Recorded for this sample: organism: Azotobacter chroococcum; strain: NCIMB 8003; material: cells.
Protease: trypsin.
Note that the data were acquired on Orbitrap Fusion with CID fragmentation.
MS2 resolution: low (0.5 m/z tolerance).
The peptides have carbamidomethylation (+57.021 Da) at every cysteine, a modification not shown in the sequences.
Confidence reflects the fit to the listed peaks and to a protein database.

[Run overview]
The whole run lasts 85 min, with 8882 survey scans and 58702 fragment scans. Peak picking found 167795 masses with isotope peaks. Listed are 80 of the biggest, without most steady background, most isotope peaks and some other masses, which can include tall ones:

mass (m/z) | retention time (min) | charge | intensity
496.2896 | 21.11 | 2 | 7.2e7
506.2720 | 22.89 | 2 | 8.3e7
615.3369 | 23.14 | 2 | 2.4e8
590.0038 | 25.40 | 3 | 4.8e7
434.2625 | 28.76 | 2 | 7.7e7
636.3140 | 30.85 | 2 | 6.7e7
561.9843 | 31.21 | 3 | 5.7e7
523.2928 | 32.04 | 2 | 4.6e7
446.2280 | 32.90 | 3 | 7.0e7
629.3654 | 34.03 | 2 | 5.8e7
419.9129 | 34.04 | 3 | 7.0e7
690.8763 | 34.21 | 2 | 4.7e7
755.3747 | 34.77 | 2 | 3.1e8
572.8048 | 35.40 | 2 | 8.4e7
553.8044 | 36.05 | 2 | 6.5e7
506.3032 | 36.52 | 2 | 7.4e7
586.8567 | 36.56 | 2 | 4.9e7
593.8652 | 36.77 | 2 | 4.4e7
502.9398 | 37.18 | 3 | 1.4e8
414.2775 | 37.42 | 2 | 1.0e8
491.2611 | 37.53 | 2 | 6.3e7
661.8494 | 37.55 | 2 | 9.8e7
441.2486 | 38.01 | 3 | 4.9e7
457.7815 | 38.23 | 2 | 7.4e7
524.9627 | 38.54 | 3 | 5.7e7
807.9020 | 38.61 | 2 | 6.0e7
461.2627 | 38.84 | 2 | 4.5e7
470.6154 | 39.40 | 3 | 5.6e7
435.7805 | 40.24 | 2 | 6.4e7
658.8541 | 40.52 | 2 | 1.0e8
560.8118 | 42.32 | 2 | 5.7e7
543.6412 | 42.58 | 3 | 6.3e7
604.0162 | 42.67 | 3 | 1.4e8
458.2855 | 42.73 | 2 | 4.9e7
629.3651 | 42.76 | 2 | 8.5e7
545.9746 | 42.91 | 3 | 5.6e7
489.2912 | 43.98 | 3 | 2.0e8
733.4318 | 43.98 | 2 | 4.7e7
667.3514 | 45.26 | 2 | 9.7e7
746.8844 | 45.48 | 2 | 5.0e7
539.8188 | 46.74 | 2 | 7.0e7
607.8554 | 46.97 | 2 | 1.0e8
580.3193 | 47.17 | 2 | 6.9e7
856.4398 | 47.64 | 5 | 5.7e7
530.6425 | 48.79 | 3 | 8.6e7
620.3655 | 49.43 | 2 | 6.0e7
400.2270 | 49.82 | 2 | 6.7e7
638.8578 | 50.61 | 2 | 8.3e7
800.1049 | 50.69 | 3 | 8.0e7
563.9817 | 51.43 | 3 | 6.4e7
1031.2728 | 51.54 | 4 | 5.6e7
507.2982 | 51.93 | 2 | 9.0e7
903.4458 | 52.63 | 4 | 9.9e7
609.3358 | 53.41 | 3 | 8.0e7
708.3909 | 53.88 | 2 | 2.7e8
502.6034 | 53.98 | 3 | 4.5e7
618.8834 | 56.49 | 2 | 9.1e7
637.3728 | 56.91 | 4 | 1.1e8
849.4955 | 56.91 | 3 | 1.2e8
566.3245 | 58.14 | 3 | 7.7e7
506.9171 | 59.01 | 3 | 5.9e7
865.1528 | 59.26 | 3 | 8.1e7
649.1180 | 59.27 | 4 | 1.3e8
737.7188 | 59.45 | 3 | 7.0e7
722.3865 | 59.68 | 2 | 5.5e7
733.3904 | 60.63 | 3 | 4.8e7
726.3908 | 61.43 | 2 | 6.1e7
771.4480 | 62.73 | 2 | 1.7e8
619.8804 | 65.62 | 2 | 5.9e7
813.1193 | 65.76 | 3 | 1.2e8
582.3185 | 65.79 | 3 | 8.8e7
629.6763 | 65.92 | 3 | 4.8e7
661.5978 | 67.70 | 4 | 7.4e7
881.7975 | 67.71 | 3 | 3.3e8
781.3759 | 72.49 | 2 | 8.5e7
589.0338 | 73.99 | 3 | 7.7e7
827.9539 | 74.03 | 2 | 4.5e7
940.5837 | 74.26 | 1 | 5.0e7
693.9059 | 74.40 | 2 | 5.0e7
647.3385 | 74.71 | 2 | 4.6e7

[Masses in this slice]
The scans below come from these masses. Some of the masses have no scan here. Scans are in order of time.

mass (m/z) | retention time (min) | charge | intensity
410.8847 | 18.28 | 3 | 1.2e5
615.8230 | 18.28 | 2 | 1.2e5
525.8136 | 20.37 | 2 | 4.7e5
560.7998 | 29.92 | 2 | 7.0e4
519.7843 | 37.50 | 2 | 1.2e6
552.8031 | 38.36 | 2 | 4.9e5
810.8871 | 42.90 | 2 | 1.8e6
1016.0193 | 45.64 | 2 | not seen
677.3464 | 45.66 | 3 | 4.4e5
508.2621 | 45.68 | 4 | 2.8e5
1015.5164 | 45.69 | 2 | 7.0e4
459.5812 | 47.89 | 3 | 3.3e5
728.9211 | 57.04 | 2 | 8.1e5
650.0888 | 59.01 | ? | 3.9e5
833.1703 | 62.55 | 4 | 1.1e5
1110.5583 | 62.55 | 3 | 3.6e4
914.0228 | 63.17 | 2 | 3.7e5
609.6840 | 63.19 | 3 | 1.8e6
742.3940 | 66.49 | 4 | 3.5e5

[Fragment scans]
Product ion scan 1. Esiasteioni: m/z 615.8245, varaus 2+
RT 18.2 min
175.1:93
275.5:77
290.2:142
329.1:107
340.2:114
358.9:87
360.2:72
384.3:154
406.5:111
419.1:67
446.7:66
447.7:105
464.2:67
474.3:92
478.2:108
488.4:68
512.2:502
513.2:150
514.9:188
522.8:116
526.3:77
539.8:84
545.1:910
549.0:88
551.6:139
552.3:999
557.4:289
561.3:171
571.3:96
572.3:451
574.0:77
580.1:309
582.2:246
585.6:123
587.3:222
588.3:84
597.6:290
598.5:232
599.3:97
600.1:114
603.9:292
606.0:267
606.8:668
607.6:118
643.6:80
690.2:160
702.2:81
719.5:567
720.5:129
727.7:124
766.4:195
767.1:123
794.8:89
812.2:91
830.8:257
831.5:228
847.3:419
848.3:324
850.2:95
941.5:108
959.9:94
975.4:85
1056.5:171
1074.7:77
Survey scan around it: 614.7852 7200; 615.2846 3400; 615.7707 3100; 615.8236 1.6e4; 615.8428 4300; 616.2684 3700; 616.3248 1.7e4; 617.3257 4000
Peptide: AALKQHYEDR (confidence 99%)
What each peak is: 175.1 y1, 290.2 y2, 384.3 b4, 419.1 y3, 488.4 y7^2, 512.2 b5, 513.2 b5 13C, 545.1 y8^2, 580.1 y9^2, 582.2 y4, 606.8 precursor-H2O^2, 702.2 y5-NH3, 719.5 y5, 720.5 y5 13C, 847.3 y6, 941.5 b8, 975.4 y7, 1056.5 b9

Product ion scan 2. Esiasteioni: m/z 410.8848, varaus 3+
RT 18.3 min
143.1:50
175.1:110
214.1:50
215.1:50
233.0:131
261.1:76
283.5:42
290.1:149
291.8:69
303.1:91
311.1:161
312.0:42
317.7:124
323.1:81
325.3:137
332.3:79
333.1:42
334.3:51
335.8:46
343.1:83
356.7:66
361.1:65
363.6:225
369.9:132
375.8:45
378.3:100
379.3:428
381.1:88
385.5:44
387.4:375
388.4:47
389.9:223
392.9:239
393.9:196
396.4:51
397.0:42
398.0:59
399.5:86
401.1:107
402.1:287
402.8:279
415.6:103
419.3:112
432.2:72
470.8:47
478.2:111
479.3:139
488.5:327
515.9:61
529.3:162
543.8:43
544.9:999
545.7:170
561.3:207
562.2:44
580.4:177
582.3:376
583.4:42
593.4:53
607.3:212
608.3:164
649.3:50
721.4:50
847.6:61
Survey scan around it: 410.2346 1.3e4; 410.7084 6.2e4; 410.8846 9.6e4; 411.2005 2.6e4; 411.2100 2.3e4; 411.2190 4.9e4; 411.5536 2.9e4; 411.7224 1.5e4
The same neutral mass as scan 1, at another charge and at about the same time. The peaks in common include scan 1's y1, y2, y3, y4, y7^2, y8^2 and y9^2.
Peptide: AALKQHYEDR (confidence 99%)
What each peak is: 143.1 b2, 175.1 y1, 290.1 y2, 291.8 y4^2, 325.3 b6^2, 387.4 y9^3, 401.1 y3-H2O, 419.3 y3, 479.3 y7-H2O^2, 488.5 y7^2, 529.3 b9^2, 544.9 y8^2, 580.4 y9^2, 582.3 y4, 583.4 y4 13C, 649.3 b6

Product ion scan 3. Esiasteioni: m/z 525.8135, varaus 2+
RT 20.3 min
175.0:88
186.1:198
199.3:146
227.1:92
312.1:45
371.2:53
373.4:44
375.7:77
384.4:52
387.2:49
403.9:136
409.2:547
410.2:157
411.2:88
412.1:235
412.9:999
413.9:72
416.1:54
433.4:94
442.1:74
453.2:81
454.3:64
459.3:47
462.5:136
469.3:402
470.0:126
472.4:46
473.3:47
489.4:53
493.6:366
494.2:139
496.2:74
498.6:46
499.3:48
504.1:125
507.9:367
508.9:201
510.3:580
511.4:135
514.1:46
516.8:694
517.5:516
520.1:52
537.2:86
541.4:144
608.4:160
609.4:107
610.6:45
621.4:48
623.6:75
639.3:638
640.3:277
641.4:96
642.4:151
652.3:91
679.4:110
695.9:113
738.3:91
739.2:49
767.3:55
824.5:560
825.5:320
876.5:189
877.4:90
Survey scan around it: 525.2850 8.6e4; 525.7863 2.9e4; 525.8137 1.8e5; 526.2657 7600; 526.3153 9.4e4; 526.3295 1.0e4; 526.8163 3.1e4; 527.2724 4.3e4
Peptide: LLGKETPHR (confidence 99%)
What each peak is: 175.0 y1, 199.3 a2, 227.1 b2, 312.1 y2, 409.2 y3, 410.2 y3 13C, 412.9 y7^2, 469.3 y8^2, 510.3 y4, 511.4 y4 13C, 516.8 precursor-H2O^2, 541.4 b5, 621.4 y5-H2O, 639.3 y5, 640.3 y5 13C, 642.4 b6, 767.3 y6, 824.5 y7, 825.5 y7 13C, 876.5 b8, 877.4 b8 13C

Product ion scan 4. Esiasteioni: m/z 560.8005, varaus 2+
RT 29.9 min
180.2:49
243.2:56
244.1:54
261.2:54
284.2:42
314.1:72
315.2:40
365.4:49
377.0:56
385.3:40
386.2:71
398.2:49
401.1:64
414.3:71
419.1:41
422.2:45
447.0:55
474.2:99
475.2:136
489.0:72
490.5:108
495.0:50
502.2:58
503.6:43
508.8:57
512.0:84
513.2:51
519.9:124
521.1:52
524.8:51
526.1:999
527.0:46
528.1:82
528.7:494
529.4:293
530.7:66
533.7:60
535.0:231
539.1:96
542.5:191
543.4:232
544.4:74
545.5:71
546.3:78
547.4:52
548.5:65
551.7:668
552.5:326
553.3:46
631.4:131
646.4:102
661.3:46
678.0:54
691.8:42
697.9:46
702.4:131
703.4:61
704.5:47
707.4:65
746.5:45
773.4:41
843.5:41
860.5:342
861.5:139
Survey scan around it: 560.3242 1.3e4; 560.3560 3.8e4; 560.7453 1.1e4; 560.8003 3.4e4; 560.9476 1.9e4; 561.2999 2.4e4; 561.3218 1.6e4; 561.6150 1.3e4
Peptide: LM[Oxidation]SAAGVVNSR (confidence 99%)
What each peak is: 243.2 b2-H2O, 261.2 b2, 401.1 b4-H2O, 475.2 y4, 529.4 b6-H2O, 551.7 precursor-H2O^2, 631.4 y6, 646.4 b7, 702.4 y7, 703.4 y7 13C, 773.4 y8, 843.5 y9-NH3, 860.5 y9, 861.5 y9 13C

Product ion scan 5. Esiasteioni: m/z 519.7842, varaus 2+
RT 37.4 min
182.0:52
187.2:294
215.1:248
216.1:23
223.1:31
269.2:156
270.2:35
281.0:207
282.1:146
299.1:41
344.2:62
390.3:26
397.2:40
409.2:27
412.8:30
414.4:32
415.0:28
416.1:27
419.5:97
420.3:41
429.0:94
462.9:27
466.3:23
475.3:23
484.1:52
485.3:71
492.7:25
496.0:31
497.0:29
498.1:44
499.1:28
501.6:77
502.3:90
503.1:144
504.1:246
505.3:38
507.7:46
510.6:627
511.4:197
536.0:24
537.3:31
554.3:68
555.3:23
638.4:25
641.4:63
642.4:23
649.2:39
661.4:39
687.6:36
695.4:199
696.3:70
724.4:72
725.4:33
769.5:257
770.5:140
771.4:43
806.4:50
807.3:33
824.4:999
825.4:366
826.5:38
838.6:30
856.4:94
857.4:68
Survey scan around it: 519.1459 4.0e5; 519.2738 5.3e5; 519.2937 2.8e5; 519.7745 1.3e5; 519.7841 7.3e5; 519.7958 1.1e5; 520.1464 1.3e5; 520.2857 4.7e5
Peptide: TIEGTFTAAK (confidence 99%)
What each peak is: 187.2 a2, 215.1 b2, 269.2 y5^2, 344.2 b3, 390.3 y4, 502.3 b5, 510.6 precursor-H2O^2, 537.3 y5, 638.4 y6, 649.2 b6, 695.4 y7, 696.3 y7 13C, 806.4 y8-H2O, 824.4 y8, 825.4 y8 13C

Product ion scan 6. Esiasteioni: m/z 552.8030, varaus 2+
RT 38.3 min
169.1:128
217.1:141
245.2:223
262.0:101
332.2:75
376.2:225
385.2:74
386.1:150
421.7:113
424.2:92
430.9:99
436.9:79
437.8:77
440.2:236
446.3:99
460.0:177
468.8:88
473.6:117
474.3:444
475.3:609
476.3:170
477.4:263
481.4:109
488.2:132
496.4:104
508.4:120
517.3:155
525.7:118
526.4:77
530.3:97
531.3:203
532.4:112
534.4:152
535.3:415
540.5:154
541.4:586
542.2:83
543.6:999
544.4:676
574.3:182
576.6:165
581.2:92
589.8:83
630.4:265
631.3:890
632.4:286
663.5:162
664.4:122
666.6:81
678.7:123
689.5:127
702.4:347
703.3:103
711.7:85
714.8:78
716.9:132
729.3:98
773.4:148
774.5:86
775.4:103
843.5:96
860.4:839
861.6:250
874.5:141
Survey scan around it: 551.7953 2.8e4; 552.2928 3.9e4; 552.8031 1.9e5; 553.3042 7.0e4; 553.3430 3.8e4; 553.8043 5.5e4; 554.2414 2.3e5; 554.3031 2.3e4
Relative to scan 4, the neutral mass is about 16.00 Da lighter. Recurring here: scan 4's y4, y6, y7, y8 and y9. Moved by the same mass: scan 4's b2 to 245.2, b7 to 630.4.
Peptide: LMSAAGVVNSR (confidence 99%)
What each peak is: 217.1 a2, 245.2 b2, 262.0 y2, 332.2 b3, 376.2 y3, 385.2 b4-H2O, 430.9 y9^2, 474.3 b5, 475.3 y4, 476.3 y4 13C, 496.4 y10^2, 531.3 b6, 543.6 precursor-H2O^2, 574.3 y5, 630.4 b7, 631.3 y6, 632.4 y6 13C, 702.4 y7, 703.3 y7 13C, 773.4 y8, 774.5 y8 13C, 843.5 b9, 860.4 y9, 861.6 y9 13C

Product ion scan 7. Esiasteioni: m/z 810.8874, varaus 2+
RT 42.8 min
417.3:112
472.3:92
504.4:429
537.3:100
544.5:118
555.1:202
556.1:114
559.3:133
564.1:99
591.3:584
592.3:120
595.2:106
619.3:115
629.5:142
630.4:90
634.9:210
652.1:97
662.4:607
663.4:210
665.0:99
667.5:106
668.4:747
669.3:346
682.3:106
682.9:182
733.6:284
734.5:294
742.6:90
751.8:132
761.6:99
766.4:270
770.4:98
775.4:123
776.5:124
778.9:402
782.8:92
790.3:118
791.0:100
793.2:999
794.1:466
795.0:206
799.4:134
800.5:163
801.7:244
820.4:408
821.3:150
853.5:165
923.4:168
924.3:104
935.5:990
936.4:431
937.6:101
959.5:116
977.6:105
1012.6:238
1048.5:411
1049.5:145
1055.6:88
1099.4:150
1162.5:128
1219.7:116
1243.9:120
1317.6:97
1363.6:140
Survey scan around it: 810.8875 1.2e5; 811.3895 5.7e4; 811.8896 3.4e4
Peptide: EQGSGNLDSAASSLER (confidence 99%)
What each peak is: 417.3 y3, 504.4 y4, 555.1 b6-H2O, 591.3 y5, 592.3 y5 13C, 662.4 y6, 663.4 y6 13C, 668.4 b7-H2O, 669.3 b7-H2O 13C, 733.6 y7, 820.4 y8, 821.3 y8 13C, 935.5 y9, 936.4 y9 13C, 959.5 b10, 1012.6 b11-H2O, 1048.5 y10, 1049.5 y10 13C, 1099.4 b12-H2O, 1162.5 y11, 1219.7 y12, 1317.6 b14, 1363.6 y14

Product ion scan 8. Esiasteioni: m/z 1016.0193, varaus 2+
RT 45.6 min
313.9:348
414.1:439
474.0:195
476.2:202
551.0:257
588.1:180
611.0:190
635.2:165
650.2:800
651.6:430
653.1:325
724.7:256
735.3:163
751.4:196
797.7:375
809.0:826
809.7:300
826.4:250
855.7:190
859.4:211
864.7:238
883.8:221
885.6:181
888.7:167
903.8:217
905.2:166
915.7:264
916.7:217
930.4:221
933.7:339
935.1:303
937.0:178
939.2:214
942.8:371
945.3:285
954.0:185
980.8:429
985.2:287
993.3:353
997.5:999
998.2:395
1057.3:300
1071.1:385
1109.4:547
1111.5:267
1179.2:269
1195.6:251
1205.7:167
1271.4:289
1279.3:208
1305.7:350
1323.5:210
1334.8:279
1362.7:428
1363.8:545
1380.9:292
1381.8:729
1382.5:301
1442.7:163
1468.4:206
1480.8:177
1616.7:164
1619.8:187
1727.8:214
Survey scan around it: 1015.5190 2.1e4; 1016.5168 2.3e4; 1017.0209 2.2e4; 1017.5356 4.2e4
Peptide: FHEHVGTLEEVYLNGSAK at M+1 (confidence 99%)
What each peak is: 414.1 b3, 476.2 y5, 551.0 b4, 650.2 b5, 735.3 y7-NH3, 809.0 y15^2, 980.8 y9, 1109.4 y10, 1205.7 y11-NH3, 1323.5 y12, 1616.7 y15, 1727.8 y16-H2O

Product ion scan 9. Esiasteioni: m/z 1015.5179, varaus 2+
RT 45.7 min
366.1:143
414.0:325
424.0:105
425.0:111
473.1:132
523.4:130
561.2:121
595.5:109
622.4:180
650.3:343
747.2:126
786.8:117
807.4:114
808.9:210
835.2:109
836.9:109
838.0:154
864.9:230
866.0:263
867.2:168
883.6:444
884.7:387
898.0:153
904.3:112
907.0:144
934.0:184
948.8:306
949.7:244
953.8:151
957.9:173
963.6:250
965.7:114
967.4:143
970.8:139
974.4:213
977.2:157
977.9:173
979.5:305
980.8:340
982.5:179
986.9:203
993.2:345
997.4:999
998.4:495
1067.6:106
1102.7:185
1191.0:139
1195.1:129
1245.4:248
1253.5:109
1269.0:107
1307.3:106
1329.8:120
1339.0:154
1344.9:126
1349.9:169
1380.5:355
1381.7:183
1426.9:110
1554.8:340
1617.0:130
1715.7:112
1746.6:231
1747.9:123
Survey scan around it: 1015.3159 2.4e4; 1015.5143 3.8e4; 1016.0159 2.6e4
Peptide: FHEHVGTLEEVYLNGSAK (confidence 90%)
What each peak is: 414.0 b3, 622.4 a5, 650.3 b5, 808.9 y15^2, 907.0 b16^2, 980.8 y9, 1380.5 y13, 1381.7 y13 13C, 1554.8 b13, 1617.0 y15

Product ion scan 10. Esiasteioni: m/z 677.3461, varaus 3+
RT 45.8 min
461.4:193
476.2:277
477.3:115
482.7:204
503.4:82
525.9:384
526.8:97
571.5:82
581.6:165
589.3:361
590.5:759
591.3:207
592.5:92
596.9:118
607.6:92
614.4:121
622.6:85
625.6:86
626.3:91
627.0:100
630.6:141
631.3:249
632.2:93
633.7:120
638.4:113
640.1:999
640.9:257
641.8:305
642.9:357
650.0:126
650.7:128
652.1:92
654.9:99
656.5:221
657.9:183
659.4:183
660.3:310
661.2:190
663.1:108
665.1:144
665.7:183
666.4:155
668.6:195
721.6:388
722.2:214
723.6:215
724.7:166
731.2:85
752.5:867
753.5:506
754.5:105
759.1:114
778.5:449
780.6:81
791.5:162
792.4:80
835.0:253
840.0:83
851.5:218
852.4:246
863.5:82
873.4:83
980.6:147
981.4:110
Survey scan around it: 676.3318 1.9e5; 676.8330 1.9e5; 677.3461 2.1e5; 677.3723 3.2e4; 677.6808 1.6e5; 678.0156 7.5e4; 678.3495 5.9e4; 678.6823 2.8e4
Peptide: FHEHVGTLEEVYLNGSAK (confidence 99%)
What each peak is: 461.4 b8^2, 476.2 y5, 477.3 y5 13C, 525.9 b9^2, 589.3 y6, 590.5 b10^2, 640.1 b11^2, 721.6 b12^2, 752.5 y7, 753.5 y7 13C, 835.0 b14^2, 851.5 y8, 863.5 b15^2, 873.4 y16^2, 980.6 y9, 981.4 y9 13C

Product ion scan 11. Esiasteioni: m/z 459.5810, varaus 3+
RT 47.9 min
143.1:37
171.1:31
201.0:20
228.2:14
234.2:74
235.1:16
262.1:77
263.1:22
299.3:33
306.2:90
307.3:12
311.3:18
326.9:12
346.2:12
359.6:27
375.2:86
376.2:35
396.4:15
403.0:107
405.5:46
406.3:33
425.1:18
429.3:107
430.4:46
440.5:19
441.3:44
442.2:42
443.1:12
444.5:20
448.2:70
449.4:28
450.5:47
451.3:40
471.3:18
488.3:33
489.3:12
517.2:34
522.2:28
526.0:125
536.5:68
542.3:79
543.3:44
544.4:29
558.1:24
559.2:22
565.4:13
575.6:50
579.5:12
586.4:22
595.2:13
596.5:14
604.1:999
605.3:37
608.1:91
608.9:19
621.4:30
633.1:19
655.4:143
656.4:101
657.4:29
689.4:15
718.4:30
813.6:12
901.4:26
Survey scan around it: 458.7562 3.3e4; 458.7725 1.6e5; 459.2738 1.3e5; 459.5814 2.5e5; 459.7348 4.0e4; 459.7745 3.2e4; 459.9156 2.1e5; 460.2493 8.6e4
Peptide: GLGVEHLLHDMR (confidence 90%)
What each peak is: 143.1 a2, 171.1 b2, 306.2 y2, 403.0 y10^3 or y3-H2O, 526.0 y8^2, 536.5 b10^2, 558.1 y4, 604.1 y10^2

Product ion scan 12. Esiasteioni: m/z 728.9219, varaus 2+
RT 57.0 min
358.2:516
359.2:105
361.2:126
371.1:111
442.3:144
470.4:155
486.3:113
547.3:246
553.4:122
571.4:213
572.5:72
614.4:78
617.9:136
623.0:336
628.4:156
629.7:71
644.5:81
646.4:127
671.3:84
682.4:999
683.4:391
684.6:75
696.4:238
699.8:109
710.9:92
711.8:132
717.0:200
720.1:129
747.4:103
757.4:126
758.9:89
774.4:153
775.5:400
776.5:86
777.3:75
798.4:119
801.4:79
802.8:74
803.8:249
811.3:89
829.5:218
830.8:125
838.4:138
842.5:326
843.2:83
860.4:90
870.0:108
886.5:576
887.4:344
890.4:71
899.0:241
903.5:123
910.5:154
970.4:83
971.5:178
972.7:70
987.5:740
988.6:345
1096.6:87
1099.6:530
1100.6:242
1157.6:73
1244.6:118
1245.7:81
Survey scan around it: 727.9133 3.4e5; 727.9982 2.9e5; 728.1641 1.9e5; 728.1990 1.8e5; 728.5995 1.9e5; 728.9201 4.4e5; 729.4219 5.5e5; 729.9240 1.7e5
Peptide: LVSGITGFPVQPNK (confidence 99%)
What each peak is: 358.2 y3, 359.2 y3 13C, 442.3 a5, 470.4 b5, 486.3 y4, 553.4 b6-H2O, 571.4 b6, 572.5 b6 13C, 623.0 y12^2, 628.4 b7, 682.4 y6, 683.4 y6 13C, 720.1 precursor-H2O^2, 757.4 b8-H2O, 775.5 b8, 776.5 b8 13C, 829.5 y7, 886.5 y8, 887.4 y8 13C, 971.5 b10, 987.5 y9, 988.6 y9 13C, 1099.6 b11, 1100.6 y10, 1157.6 y11, 1244.6 y12, 1245.7 y12 13C

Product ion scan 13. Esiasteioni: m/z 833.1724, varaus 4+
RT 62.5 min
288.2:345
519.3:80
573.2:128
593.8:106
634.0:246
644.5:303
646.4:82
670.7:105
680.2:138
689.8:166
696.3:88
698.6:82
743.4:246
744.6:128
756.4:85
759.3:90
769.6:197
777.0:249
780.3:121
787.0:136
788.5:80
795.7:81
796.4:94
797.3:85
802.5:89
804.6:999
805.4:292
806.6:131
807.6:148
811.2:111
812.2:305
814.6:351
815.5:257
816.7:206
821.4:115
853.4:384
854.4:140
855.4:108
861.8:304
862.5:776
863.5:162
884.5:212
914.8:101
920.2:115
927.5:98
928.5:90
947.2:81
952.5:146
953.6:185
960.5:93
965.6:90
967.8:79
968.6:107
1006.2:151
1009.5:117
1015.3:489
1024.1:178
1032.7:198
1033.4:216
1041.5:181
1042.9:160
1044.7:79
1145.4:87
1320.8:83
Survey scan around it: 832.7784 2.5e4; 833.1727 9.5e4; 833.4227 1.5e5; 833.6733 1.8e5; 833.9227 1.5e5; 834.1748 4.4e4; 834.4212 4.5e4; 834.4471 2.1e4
Peptide: CPFCDVGHGRPNPLDPDEPKNLAVAVADLR (confidence 99%)
What each peak is: 288.2 y2, 573.2 y5, 593.8 b10^2, 644.5 y6, 680.2 b5, 698.6 y13^2, 743.4 y7, 744.6 y7 13C, 804.6 y15^2, 814.6 y8, 861.8 b15^2 or y16^2, 927.5 y9, 967.8 b17^2, 1032.7 b18^2, 1041.5 y10, 1145.4 b20^2

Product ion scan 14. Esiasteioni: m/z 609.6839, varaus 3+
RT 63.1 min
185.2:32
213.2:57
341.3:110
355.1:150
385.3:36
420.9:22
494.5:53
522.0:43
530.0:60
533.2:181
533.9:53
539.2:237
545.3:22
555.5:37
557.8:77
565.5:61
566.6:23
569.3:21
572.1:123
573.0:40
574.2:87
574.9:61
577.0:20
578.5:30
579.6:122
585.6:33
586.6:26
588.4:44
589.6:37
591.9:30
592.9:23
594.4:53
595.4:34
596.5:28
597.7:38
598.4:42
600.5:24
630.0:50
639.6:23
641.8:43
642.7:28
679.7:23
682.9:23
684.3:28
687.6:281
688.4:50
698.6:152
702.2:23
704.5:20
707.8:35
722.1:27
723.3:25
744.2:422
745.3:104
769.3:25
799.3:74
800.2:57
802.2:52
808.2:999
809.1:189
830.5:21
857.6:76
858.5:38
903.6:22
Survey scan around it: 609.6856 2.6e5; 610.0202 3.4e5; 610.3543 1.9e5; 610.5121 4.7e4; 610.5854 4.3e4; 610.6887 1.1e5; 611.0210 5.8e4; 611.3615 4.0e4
Peptide: IVQIDEAAFREGLPLR (confidence 99%)
What each peak is: 185.2 a2, 213.2 b2, 341.3 b3, 385.3 y3, 530.0 y9^2, 533.2 y14-H2O^3, 539.2 y14^3, 555.5 y5, 565.5 y10^2, 569.3 b5, 572.1 y15^3 or b10^2, 630.0 y11^2, 687.6 y12^2, 698.6 b6, 744.2 y13^2, 769.3 b7, 808.2 y14^2, 857.6 y15^2

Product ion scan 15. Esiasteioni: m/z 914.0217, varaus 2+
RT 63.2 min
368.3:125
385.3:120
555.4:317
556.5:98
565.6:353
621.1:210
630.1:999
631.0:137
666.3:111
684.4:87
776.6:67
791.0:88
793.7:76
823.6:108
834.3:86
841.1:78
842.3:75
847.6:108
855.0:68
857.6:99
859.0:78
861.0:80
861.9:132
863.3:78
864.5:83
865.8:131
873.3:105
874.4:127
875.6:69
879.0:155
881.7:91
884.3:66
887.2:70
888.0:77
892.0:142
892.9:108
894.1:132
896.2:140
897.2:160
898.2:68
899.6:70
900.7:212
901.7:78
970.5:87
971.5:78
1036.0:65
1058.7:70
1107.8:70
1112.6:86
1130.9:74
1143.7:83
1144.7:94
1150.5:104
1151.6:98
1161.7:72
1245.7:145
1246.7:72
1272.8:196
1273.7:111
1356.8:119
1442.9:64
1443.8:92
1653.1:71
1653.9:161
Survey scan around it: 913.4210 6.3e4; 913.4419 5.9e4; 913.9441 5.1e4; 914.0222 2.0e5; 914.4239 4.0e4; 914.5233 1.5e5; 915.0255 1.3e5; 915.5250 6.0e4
The same neutral mass as scan 14, in a different charge state and at about the same time. The peaks in common include that scan's y3, y5, y10^2, y11^2 and y15^2.
Peptide: IVQIDEAAFREGLPLR (confidence 99%)
What each peak is: 368.3 y3-NH3, 385.3 y3, 555.4 y5, 556.5 y5 13C, 565.6 y10^2, 621.1 y11-H2O^2, 630.1 y11^2, 684.4 y6, 823.6 y7-NH3 or b8-NH3, 857.6 y15^2, 970.5 b9-NH3 or y8-NH3, 1058.7 y9, 1112.6 y10-NH3, 1143.7 b10, 1272.8 b11, 1273.7 b11 13C, 1356.8 y12-NH3, 1442.9 b13, 1653.1 b15

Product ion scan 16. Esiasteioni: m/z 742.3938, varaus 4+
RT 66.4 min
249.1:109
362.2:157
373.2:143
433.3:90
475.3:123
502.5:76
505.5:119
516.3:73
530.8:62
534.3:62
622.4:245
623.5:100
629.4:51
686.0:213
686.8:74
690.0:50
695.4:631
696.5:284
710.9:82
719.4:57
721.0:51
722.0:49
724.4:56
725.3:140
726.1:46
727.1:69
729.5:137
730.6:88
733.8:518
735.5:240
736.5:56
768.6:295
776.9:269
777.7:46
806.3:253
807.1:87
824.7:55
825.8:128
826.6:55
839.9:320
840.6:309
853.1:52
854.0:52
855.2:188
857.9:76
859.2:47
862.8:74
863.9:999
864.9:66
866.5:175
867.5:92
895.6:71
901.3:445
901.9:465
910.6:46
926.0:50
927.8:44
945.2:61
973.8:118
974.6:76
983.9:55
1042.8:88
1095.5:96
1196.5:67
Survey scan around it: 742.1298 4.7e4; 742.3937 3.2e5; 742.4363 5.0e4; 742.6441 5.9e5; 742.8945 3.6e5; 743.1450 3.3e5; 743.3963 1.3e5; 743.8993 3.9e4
Peptide: no confident match

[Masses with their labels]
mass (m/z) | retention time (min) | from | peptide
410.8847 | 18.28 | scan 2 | AALKQHYEDR
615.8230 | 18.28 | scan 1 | AALKQHYEDR
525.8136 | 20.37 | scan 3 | LLGKETPHR
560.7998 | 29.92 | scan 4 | LM[Oxidation]SAAGVVNSR
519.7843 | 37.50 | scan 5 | TIEGTFTAAK
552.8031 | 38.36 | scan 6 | LMSAAGVVNSR
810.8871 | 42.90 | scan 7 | EQGSGNLDSAASSLER
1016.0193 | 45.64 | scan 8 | FHEHVGTLEEVYLNGSAK at M+1
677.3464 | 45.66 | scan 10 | FHEHVGTLEEVYLNGSAK
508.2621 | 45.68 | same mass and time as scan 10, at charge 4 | FHEHVGTLEEVYLNGSAK
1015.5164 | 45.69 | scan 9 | FHEHVGTLEEVYLNGSAK
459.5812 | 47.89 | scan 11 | GLGVEHLLHDMR
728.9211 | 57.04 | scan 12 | LVSGITGFPVQPNK
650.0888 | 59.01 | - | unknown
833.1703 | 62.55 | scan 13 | CPFCDVGHGRPNPLDPDEPKNLAVAVADLR
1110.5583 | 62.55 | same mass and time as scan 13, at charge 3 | CPFCDVGHGRPNPLDPDEPKNLAVAVADLR
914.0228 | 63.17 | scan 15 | IVQIDEAAFREGLPLR
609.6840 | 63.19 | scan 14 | IVQIDEAAFREGLPLR
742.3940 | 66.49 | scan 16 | unknown